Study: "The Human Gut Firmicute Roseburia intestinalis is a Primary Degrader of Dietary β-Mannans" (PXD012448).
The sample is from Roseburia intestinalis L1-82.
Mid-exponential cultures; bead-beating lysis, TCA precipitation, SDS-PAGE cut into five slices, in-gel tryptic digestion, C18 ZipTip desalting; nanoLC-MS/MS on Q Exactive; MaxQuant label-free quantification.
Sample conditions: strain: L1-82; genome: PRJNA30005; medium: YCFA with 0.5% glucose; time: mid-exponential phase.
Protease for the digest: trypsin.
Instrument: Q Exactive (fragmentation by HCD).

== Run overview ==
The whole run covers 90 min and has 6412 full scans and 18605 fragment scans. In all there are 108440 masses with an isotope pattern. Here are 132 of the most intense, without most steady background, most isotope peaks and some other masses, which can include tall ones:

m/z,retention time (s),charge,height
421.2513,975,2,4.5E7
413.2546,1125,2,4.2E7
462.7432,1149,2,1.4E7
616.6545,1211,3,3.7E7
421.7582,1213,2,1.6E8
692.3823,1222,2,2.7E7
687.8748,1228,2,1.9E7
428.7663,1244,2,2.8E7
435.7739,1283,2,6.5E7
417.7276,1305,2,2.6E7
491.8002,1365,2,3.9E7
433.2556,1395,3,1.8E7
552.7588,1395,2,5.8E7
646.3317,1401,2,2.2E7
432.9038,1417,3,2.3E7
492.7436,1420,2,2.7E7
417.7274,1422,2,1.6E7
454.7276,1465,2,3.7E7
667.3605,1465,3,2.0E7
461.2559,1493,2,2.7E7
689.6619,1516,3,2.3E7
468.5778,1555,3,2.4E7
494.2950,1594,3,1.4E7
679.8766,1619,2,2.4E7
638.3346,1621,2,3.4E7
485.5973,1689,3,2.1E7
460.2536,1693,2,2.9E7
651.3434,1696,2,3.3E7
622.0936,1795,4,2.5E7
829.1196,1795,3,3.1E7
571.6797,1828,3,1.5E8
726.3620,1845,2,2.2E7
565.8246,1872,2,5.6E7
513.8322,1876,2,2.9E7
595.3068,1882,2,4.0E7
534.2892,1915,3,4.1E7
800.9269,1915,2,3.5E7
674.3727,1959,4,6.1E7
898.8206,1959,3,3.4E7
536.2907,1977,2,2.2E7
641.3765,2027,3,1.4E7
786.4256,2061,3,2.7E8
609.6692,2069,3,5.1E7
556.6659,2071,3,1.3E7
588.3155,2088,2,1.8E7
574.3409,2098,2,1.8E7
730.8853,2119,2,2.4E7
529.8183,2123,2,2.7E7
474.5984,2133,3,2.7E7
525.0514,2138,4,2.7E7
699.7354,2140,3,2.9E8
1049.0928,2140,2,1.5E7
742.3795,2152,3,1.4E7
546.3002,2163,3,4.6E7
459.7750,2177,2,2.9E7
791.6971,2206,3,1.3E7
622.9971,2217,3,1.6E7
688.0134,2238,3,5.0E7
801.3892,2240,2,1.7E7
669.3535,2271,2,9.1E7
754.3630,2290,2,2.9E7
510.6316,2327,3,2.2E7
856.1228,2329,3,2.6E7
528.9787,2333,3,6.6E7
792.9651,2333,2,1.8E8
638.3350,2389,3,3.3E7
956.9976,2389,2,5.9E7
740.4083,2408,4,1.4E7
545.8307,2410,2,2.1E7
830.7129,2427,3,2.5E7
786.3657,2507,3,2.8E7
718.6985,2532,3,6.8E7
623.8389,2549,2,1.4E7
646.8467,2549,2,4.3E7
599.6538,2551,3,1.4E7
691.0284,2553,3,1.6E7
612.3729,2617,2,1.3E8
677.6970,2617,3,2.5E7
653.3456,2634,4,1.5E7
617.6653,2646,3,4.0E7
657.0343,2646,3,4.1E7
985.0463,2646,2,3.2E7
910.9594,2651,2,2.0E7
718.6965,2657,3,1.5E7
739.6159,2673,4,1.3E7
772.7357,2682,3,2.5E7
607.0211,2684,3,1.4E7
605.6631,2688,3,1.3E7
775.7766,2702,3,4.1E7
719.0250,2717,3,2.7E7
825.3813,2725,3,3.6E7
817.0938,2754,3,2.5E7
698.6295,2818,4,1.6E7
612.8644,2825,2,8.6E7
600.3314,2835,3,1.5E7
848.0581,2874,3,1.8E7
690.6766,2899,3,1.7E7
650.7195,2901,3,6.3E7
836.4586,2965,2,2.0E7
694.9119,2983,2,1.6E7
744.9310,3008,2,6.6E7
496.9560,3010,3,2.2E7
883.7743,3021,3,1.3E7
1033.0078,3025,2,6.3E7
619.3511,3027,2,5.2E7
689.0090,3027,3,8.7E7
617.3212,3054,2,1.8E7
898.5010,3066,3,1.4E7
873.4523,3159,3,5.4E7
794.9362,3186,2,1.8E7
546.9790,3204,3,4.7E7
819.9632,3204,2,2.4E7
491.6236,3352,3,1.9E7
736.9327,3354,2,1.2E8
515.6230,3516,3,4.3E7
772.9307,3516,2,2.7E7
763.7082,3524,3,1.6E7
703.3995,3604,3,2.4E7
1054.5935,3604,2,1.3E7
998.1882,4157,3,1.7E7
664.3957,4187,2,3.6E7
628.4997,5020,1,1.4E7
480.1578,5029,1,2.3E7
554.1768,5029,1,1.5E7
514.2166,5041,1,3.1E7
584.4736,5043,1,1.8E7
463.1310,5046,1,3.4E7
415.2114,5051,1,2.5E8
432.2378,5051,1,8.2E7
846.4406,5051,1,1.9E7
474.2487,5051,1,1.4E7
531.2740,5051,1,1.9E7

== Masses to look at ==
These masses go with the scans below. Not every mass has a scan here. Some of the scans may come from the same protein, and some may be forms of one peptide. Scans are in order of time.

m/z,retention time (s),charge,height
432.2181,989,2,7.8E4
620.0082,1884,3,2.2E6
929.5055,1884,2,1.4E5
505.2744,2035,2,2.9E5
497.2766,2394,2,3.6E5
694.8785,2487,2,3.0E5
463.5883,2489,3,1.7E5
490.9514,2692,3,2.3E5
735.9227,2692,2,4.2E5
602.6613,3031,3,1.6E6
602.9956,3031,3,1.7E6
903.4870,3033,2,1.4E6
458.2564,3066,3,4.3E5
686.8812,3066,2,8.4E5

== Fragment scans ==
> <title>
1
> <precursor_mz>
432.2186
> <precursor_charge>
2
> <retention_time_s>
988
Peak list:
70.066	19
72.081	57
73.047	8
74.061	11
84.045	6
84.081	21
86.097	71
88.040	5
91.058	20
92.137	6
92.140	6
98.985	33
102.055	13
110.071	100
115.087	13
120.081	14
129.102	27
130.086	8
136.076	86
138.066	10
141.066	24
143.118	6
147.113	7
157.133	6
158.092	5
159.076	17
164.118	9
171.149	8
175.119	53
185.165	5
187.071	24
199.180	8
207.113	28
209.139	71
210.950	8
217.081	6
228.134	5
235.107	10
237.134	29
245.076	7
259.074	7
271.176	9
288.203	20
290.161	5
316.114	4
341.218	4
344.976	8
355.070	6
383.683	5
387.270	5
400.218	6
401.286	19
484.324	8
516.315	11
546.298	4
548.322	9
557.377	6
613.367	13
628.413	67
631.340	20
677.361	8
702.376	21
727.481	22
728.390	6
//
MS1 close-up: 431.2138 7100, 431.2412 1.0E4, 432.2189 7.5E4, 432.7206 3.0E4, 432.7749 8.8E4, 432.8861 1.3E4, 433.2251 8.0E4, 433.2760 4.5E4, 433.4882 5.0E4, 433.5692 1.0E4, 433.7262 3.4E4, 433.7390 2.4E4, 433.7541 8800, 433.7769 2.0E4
Fragment annotation: {"84.05": "Imm-E-H2O", "86.10": "Imm-L/I", "88.04": "Imm-D", "102.06": "Imm-E", "158.09": "y(1)-NH3", "159.08": "a(2)", "175.12": "y(1)", "187.07": "b(2)", "271.18": "y(2)-NH3", "288.20": "y(2)", "316.11": "b(3)", "400.22": "p-CH4SO^2", "401.29": "y(3)", "484.32": "y(4)-CH4SO", "548.32": "y(4)", "613.37": "y(5)-CH4SO", "677.36": "y(5)", "728.39": "y(6)-CH4SO"}
Best candidate: ADEM(+15.99)LIR, 0.99
From: UPF0210 protein RIL182_03085 (RIL182_03085, C7GEX7)

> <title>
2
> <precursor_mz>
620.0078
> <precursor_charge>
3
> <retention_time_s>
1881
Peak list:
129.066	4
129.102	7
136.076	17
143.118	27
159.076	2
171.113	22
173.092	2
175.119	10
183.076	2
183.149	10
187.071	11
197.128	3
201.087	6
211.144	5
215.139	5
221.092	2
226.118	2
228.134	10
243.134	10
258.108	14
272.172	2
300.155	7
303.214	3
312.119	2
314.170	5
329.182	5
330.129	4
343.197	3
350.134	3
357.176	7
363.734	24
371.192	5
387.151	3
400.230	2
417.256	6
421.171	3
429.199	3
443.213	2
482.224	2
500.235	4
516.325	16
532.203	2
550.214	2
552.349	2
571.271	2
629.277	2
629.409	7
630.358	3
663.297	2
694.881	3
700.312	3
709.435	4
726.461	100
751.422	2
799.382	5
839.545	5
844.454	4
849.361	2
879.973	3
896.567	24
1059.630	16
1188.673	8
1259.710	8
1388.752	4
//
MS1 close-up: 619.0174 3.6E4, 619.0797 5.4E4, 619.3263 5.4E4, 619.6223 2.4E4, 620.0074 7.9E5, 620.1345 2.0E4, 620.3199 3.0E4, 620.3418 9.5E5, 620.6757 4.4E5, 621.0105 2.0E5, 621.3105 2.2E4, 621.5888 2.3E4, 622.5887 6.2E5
Fragment annotation: {"129.07": "int. AG", "136.08": "Imm-Y", "143.12": "a(2)", "159.08": "int. GE-CO", "171.11": "b(2)", "173.09": "int. EA-CO", "175.12": "y(1)", "183.08": "int. EA-H2O", "183.15": "int. IP-CO", "187.07": "int. GE", "201.09": "int. EA", "211.14": "int. IP", "215.14": "int. EI-CO", "221.09": "int. YG", "228.13": "b(3)", "243.13": "int. EI", "258.11": "int. AGE", "300.16": "int. GEI", "303.21": "y(2)", "312.12": "int. EAE-H2O", "314.17": "int. IEA", "329.18": "a(4)", "330.13": "int. EAE", "350.13": "int. EYG", "357.18": "b(4)", "363.73": "y(6)^2", "371.19": "int. AGEI", "400.23": "y(3)-NH3", "417.26": "y(3)", "421.17": "int. AEYG", "429.20": "int. GEIE", "443.21": "int. EIEA", "516.33": "y(4)", "552.35": "int. PIVNK", "629.41": "y(5)", "630.36": "y(11)^2", "694.88": "y(12)^2", "709.44": "y(6)-NH3", "726.46": "y(6)", "751.42": "y(13)^2", "799.38": "b(8)", "839.55": "y(7)", "844.45": "y(15)^2", "879.97": "y(16)^2", "896.57": "y(8)", "1059.63": "y(9)", "1188.67": "y(10)", "1259.71": "y(11)", "1388.75": "y(12)"}
Best candidate: VAGEIEAEYGIPIVNKR, 0.99
From: UPF0210 protein RIL182_03085 (RIL182_03085, C7GEX7)

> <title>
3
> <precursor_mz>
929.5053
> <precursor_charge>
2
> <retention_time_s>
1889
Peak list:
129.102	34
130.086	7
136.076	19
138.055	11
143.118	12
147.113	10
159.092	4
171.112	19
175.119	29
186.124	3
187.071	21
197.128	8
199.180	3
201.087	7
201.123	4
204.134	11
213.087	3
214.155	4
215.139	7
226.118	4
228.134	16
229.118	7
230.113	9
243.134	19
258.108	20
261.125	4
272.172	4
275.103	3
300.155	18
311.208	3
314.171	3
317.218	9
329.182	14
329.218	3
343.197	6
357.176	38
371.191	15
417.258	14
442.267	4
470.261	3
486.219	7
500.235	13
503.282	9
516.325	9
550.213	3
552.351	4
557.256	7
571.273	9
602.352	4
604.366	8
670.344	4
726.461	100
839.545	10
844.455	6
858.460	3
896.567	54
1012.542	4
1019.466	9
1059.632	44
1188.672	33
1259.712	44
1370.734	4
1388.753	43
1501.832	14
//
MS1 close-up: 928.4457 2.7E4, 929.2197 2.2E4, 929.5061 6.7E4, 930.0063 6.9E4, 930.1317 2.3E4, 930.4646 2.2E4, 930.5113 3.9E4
The same neutral mass as scan 2, in a different charge state and at about the same time. Shared peaks include scan 2's y(6), y(7), y(8), y(9), y(10), y(11), y(12) and y(15)^2.
Fragment annotation: {"136.08": "Imm-Y", "143.12": "a(2)", "171.11": "b(2)", "175.12": "y(1)", "187.07": "int. GE", "201.09": "int. EA", "215.14": "int. EI-CO", "228.13": "b(3)", "243.13": "int. EI", "258.11": "int. AGE", "300.16": "int. GEI", "314.17": "int. IEA", "329.18": "a(4)", "357.18": "b(4)", "371.19": "int. AGEI", "417.26": "y(3)", "442.27": "a(5)", "470.26": "b(5)", "516.33": "y(4)", "552.35": "int. PIVNK", "670.34": "b(7)", "726.46": "y(6)", "839.55": "y(7)", "844.46": "y(15)^2", "896.57": "y(8)", "1019.47": "b(10)", "1059.63": "y(9)", "1188.67": "y(10)", "1259.71": "y(11)", "1370.73": "y(12)-H2O", "1388.75": "y(12)", "1501.83": "y(13)"}
Best candidate: VAGEIEAEYGIPIVNKR, 0.99
From: UPF0210 protein RIL182_03085 (RIL182_03085, C7GEX7)

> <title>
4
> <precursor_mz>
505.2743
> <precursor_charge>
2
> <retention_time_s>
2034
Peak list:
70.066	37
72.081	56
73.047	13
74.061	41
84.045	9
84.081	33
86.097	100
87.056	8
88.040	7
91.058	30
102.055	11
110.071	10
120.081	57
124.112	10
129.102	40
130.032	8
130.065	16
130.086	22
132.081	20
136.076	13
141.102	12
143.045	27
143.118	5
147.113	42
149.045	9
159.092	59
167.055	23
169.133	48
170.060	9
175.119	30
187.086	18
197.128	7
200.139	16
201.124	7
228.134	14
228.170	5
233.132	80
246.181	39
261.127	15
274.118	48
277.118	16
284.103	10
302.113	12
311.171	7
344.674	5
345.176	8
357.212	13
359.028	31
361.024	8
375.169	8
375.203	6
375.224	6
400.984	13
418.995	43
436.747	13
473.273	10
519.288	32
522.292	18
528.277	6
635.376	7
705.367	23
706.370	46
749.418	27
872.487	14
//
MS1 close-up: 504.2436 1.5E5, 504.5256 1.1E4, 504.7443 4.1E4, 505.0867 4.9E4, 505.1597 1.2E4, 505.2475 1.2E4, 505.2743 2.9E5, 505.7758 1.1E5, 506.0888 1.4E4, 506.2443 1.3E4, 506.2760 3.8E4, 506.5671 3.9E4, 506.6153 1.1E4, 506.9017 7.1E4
Fragment annotation: {"72.08": "Imm-V", "84.05": "Imm-E-H2O", "84.08": "Imm-K-NH3", "86.10": "Imm-L/I", "87.06": "Imm-N", "102.06": "Imm-E", "120.08": "Imm-F", "129.10": "y(1)-H2O", "130.09": "y(1)-NH3", "147.11": "y(1)", "197.13": "b(2)-CH4SO", "228.17": "y(2)-H2O", "233.13": "a(2)", "246.18": "y(2)", "261.13": "b(2)", "311.17": "b(3)-CH4SO", "357.21": "y(3)-H2O", "375.17": "b(3)", "375.20": "int. NIF", "375.22": "y(3)", "473.27": "p-CH4SO^2", "522.29": "y(4)", "635.38": "y(5)", "749.42": "y(6)"}
Best candidate: M(+15.99)INIFEVK, 0.99
From: UPF0210 protein RIL182_03085 (RIL182_03085, C7GEX7)

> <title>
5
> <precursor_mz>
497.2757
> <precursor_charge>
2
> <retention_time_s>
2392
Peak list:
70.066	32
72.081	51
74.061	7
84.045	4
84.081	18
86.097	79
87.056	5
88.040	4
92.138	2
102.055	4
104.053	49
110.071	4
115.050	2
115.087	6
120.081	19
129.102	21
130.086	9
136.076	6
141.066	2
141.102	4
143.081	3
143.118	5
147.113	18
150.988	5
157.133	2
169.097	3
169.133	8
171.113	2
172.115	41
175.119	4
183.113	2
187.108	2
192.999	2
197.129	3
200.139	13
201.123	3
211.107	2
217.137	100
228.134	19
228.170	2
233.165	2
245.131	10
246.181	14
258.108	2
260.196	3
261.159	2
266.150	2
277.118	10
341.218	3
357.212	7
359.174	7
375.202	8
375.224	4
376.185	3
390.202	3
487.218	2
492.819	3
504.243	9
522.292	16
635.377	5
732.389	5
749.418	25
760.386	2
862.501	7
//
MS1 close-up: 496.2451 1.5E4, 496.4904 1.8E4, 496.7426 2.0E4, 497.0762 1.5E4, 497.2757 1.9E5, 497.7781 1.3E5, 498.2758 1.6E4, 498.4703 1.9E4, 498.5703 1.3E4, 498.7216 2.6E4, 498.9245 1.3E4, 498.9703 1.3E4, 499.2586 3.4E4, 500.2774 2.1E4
Against scan 4, this peptide measures about 16.00 Da lighter. Recurring here: that scan's y(1), y(2), y(3), y(4), y(5) and y(6). Moved by the same mass: that scan's b(2) to 245.13, b(3) to 359.17.
Fragment annotation: {"72.08": "Imm-V", "84.05": "Imm-E-H2O", "84.08": "Imm-K-NH3", "86.10": "Imm-L/I", "87.06": "Imm-N", "102.06": "Imm-E", "104.05": "Imm-M", "120.08": "Imm-F", "129.10": "y(1)-H2O", "130.09": "y(1)-NH3", "147.11": "y(1)", "200.14": "int. IN-CO", "217.14": "a(2)", "228.13": "int. IN", "228.17": "y(2)-H2O", "233.17": "int. IF-CO", "245.13": "b(2)", "246.18": "y(2)", "261.16": "int. IF", "277.12": "int. FE", "341.22": "int. INI", "357.21": "y(3)-H2O", "359.17": "b(3)", "375.20": "int. NIF", "375.22": "y(3)", "376.19": "int. FEV", "390.20": "int. IFE", "504.24": "int. NIFE", "522.29": "y(4)", "635.38": "y(5)", "732.39": "y(6)-NH3", "749.42": "y(6)", "862.50": "y(7)"}
Best candidate: MINIFEVK, 0.99
From: UPF0210 protein RIL182_03085 (RIL182_03085, C7GEX7)

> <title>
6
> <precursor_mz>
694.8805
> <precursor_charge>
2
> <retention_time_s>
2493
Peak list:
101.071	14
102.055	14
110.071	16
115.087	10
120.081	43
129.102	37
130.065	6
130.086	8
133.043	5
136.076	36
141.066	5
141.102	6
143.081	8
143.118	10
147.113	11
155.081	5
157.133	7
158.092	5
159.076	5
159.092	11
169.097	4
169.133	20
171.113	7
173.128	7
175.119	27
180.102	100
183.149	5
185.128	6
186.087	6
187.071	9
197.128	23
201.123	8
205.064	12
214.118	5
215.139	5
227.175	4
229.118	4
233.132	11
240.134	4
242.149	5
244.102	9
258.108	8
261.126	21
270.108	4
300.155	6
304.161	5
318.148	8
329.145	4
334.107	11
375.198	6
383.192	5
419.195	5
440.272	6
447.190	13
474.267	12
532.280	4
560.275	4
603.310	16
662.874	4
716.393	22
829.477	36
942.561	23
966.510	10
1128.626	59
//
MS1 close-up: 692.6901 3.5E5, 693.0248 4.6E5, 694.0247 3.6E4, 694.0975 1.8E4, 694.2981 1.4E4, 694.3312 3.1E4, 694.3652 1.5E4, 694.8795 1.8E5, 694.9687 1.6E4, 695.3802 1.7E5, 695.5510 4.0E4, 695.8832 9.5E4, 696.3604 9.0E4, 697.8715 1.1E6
Fragment annotation: {"102.06": "Imm-E", "158.09": "y(1)-NH3", "175.12": "y(1)", "197.13": "b(2)-CH4SO", "233.13": "a(2)", "261.13": "b(2)", "300.16": "int. GEI", "304.16": "y(2)", "318.15": "b(3)", "334.11": "int. M(+15.99)GE", "375.20": "y(3)", "383.19": "b(4)-CH4SO", "419.20": "a(4)", "447.19": "b(4)", "474.27": "y(4)", "532.28": "a(5)", "560.28": "b(5)", "603.31": "y(5)", "662.87": "p-CH4SO^2", "716.39": "y(6)", "829.48": "y(7)", "942.56": "y(8)", "1128.63": "y(10)"}
Best candidate: LM(+15.99)GEILLEVAER, 0.99
From: UPF0210 protein RIL182_03085 (RIL182_03085, C7GEX7)

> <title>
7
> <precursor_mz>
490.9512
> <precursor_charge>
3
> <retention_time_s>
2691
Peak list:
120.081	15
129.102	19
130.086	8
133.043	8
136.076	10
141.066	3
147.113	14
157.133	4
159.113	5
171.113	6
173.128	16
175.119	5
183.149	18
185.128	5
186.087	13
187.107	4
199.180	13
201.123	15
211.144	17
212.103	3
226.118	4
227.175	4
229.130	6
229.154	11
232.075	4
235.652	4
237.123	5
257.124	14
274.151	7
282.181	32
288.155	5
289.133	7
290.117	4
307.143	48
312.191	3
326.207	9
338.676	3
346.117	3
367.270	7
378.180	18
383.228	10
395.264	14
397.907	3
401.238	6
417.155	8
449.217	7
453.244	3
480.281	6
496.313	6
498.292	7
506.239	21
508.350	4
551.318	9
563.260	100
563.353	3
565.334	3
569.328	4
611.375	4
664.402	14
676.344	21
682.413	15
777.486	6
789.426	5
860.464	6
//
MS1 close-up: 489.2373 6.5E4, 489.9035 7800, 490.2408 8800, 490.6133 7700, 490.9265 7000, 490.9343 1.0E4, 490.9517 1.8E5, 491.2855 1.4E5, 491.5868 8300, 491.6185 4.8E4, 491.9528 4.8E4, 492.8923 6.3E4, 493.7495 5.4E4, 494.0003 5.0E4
Fragment annotation: {"129.10": "y(1)-H2O", "130.09": "y(1)-NH3", "133.04": "Imm-C(cam)", "147.11": "y(1)", "157.13": "int. IA-CO", "159.11": "int. SV-CO", "171.11": "int. IG", "173.13": "a(2)", "183.15": "int. PI-CO", "185.13": "int. IA", "186.09": "int. GGA", "187.11": "int. SV", "199.18": "int. LI-CO", "201.12": "b(2)", "211.14": "int. PI", "227.18": "int. LI", "232.08": "int. AC(+57.02)", "257.12": "int. GGAA", "282.18": "b(3)-H2O", "288.16": "int. SVT", "289.13": "y(2)-H2O", "290.12": "y(2)-NH3", "307.14": "y(2)", "312.19": "int. TPI", "338.68": "y(7)^2", "378.18": "y(3)", "383.23": "b(4)-H2O", "395.26": "int. PIAL", "401.24": "b(4)", "449.22": "y(4)", "480.28": "b(5)-H2O", "498.29": "b(5)", "506.24": "y(5)", "508.35": "int. PIALI", "563.26": "y(6)", "611.38": "b(6)", "664.40": "b(7)-H2O", "676.34": "y(7)", "682.41": "b(7)", "777.49": "b(8)-H2O", "789.43": "y(8)", "860.46": "y(9)"}
Best candidate: ISVTPIALIGGAAC(+57.02)K, 0.99
From: UPF0210 protein RIL182_03085 (RIL182_03085, C7GEX7)

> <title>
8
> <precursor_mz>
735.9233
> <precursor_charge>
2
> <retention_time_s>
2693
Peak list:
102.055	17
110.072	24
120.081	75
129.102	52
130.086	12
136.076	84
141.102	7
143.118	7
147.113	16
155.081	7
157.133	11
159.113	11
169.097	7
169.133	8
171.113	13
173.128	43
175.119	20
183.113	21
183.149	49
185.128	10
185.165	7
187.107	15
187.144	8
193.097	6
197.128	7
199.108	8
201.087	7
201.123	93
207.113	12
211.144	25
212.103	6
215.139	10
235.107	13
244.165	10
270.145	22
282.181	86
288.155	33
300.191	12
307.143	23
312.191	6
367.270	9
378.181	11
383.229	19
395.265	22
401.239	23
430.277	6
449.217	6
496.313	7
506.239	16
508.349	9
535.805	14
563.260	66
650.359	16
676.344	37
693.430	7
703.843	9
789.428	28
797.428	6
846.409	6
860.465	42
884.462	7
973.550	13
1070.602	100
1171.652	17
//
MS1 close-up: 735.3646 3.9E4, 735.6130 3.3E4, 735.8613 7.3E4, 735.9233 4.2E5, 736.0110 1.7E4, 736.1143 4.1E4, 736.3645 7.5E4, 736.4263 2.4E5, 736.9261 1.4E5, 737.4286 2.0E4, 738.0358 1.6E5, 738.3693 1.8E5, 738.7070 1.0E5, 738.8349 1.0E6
Same neutral mass as scan 7, at another charge and at about the same time. The peaks in common include scan 7's y(2), y(3), y(4), y(5), y(6), y(7), y(8) and y(9).
Fragment annotation: {"129.10": "y(1)-H2O", "130.09": "y(1)-NH3", "143.12": "int. IG-CO", "147.11": "y(1)", "157.13": "int. IA-CO", "159.11": "int. SV-CO", "169.10": "int. SV-H2O", "171.11": "int. IG", "173.13": "a(2)", "183.11": "b(2)-H2O", "183.15": "int. PI-CO", "185.13": "int. IA", "187.11": "int. SV", "199.11": "int. TP", "201.12": "b(2)", "211.14": "int. PI", "270.15": "int. SVT-H2O", "282.18": "b(3)-H2O", "288.16": "int. SVT", "300.19": "b(3)", "307.14": "y(2)", "312.19": "int. TPI", "378.18": "y(3)", "383.23": "b(4)-H2O", "395.27": "int. PIAL", "401.24": "b(4)", "449.22": "y(4)", "506.24": "y(5)", "508.35": "int. PIALI", "535.81": "y(11)^2", "563.26": "y(6)", "676.34": "y(7)", "789.43": "y(8)", "860.47": "y(9)", "973.55": "y(10)", "1070.60": "y(11)", "1171.65": "y(12)"}
Best candidate: ISVTPIALIGGAAC(+57.02)K, 0.99
From: UPF0210 protein RIL182_03085 (RIL182_03085, C7GEX7)

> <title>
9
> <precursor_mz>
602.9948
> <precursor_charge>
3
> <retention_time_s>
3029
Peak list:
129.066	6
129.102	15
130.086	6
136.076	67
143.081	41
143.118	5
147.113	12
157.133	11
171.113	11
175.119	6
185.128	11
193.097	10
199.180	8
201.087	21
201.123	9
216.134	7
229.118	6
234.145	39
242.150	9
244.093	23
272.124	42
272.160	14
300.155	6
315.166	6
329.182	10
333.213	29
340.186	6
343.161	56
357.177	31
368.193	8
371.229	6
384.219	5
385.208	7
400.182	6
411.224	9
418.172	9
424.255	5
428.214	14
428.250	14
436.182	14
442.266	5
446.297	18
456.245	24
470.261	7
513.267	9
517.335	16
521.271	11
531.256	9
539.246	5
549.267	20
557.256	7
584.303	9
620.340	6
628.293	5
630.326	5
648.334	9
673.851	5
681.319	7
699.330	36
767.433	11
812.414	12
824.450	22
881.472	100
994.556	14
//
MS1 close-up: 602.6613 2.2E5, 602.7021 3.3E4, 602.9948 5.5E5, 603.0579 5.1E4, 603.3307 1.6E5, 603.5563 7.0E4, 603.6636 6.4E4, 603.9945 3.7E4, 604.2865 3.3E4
Fragment annotation: {"129.07": "int. GA", "129.10": "y(1)-H2O", "130.09": "y(1)-NH3", "136.08": "Imm-Y", "143.08": "b(2)", "143.12": "int. IG-CO", "147.11": "y(1)", "157.13": "int. AI-CO", "171.11": "int. IG", "185.13": "int. AI", "201.09": "int. AE", "201.12": "int. DL-CO", "216.13": "y(2)-H2O", "229.12": "int. DL", "234.15": "y(2)", "242.15": "int. AIG", "244.09": "int. GAD", "272.12": "b(3)", "272.16": "int. SAL", "300.16": "int. ADL", "315.17": "a(4)", "333.21": "y(3)", "343.16": "b(4)", "357.18": "int. IGAD", "371.23": "int. SALV", "384.22": "y(7)^2", "385.21": "int. AEAI", "428.25": "a(5)", "446.30": "y(4)", "456.25": "b(5)", "513.27": "b(6)", "517.34": "y(5)", "584.30": "b(7)", "681.32": "b(8)-H2O", "699.33": "b(8)", "767.43": "y(7)", "812.41": "b(9)", "824.45": "y(8)", "881.47": "y(9)", "994.56": "y(10)"}
Best candidate: AAEAIGADLIGGYSALVSK picked at isotope +1, 0.99
From: UPF0210 protein RIL182_03085 (RIL182_03085, C7GEX7)

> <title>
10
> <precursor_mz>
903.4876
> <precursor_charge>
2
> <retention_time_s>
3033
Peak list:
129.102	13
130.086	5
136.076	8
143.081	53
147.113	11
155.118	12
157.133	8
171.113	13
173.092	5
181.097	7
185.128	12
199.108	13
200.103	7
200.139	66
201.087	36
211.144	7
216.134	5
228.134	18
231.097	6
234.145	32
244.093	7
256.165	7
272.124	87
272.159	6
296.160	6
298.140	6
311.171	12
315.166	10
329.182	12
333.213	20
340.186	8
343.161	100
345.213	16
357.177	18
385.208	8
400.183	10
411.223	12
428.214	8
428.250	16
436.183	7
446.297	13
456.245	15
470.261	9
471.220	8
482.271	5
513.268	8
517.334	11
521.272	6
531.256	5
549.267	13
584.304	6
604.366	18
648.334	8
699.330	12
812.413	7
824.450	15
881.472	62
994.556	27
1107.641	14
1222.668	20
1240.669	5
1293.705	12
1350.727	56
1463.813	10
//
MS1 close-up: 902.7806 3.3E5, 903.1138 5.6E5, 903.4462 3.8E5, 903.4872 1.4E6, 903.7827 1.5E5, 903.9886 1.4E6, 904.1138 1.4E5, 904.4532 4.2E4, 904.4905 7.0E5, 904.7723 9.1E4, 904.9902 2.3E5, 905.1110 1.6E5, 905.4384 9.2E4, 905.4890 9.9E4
Fragment annotation: {"129.10": "y(1)-H2O", "130.09": "y(1)-NH3", "136.08": "Imm-Y", "143.08": "b(2)", "147.11": "y(1)", "157.13": "int. AI-CO", "171.11": "int. IG", "173.09": "int. AE-CO", "185.13": "int. AI", "201.09": "int. AE", "216.13": "y(2)-H2O", "228.13": "int. IGG", "234.15": "y(2)", "244.09": "int. GAD", "272.12": "b(3)", "272.16": "int. SAL", "315.17": "a(4)", "333.21": "y(3)", "343.16": "b(4)", "357.18": "int. IGAD", "385.21": "int. AEAI", "428.25": "a(5)", "446.30": "y(4)", "456.25": "b(5)", "513.27": "b(6)", "517.33": "y(5)", "584.30": "b(7)", "604.37": "y(6)", "699.33": "b(8)", "812.41": "b(9)", "824.45": "y(8)", "881.47": "y(9)", "994.56": "y(10)", "1107.64": "y(11)", "1222.67": "y(12)", "1293.71": "y(13)", "1350.73": "y(14)", "1463.81": "y(15)"}
Best candidate: AAEAIGADLIGGYSALVSK, 0.99
From: UPF0210 protein RIL182_03085 (RIL182_03085, C7GEX7)

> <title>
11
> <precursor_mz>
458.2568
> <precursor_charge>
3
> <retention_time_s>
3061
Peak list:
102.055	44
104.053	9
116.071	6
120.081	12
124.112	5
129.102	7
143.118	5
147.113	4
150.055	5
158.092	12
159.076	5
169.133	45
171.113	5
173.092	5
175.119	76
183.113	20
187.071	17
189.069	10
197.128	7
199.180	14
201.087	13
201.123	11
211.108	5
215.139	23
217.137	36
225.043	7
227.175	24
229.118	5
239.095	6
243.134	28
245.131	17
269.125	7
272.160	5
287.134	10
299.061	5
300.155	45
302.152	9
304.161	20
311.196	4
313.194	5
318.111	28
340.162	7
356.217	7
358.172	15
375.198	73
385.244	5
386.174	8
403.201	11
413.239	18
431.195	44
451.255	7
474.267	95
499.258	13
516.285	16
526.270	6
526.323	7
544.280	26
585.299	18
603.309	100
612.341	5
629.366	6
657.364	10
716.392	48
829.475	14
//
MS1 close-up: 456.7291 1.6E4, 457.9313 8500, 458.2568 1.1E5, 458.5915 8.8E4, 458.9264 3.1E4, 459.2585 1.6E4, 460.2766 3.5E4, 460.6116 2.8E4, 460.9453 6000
Against scan 6, the neutral mass is about 16.00 Da lighter. Recurring here: that scan's y(1), y(2), y(3), y(4), y(5), y(6) and y(7). Moved by the same mass: scan 6's b(2) to 245.13, b(3) to 302.15, b(4) to 431.20, b(5) to 544.28.
Fragment annotation: {"102.06": "Imm-E", "104.05": "Imm-M", "143.12": "int. VA-CO", "158.09": "y(1)-NH3", "159.08": "int. GE-CO", "171.11": "int. VA", "173.09": "int. AE-CO", "175.12": "y(1)", "187.07": "int. GE", "189.07": "int. MG", "199.18": "int. IL-CO", "201.09": "int. AE", "201.12": "int. EV-CO", "211.11": "int. EV-H2O", "215.14": "int. EI-CO", "217.14": "a(2)", "227.18": "int. IL", "229.12": "int. EV", "243.13": "int. EI", "245.13": "b(2)", "287.13": "y(2)-NH3", "300.16": "int. GEI", "302.15": "b(3)", "304.16": "y(2)", "318.11": "int. MGE", "356.22": "int. EIL", "358.17": "y(3)-NH3", "375.20": "y(3)", "403.20": "a(4)", "413.24": "int. GEIL", "431.20": "b(4)", "474.27": "y(4)", "516.29": "a(5)", "526.27": "b(5)-H2O", "544.28": "b(5)", "585.30": "y(5)-H2O", "603.31": "y(5)", "629.37": "a(6)", "657.36": "b(6)", "716.39": "y(6)", "829.48": "y(7)"}
Best candidate: LMGEILLEVAER, 0.99
From: UPF0210 protein RIL182_03085 (RIL182_03085, C7GEX7)

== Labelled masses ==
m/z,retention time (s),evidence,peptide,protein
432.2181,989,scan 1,ADEM(+15.99)LIR,UPF0210 protein RIL182_03085 (C7GEX7)
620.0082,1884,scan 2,VAGEIEAEYGIPIVNKR,UPF0210 protein RIL182_03085 (C7GEX7)
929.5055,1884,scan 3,VAGEIEAEYGIPIVNKR,UPF0210 protein RIL182_03085 (C7GEX7)
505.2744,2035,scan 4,M(+15.99)INIFEVK,UPF0210 protein RIL182_03085 (C7GEX7)
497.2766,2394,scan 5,MINIFEVK,UPF0210 protein RIL182_03085 (C7GEX7)
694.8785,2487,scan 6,LM(+15.99)GEILLEVAER,UPF0210 protein RIL182_03085 (C7GEX7)
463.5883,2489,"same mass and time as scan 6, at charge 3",LM(+15.99)GEILLEVAER,UPF0210 protein RIL182_03085 (C7GEX7)
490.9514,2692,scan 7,ISVTPIALIGGAAC(+57.02)K,UPF0210 protein RIL182_03085 (C7GEX7)
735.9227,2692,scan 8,ISVTPIALIGGAAC(+57.02)K,UPF0210 protein RIL182_03085 (C7GEX7)
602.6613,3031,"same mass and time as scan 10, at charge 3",AAEAIGADLIGGYSALVSK,UPF0210 protein RIL182_03085 (C7GEX7)
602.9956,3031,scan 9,AAEAIGADLIGGYSALVSK picked at isotope +1,UPF0210 protein RIL182_03085 (C7GEX7)
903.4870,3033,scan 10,AAEAIGADLIGGYSALVSK,UPF0210 protein RIL182_03085 (C7GEX7)
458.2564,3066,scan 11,LMGEILLEVAER,UPF0210 protein RIL182_03085 (C7GEX7)
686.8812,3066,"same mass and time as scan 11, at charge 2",LMGEILLEVAER,UPF0210 protein RIL182_03085 (C7GEX7)

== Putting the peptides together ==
- Scans 1, 2, 3, 4, 5, 6, 7, 8, 9, 10 and 11: 6 peptides of UPF0210 protein RIL182_03085 (RIL182_03085, C7GEX7). These scans cover residues 1-8, 59-90, 105-123, 128-134 and 166-177 of its 454 residues.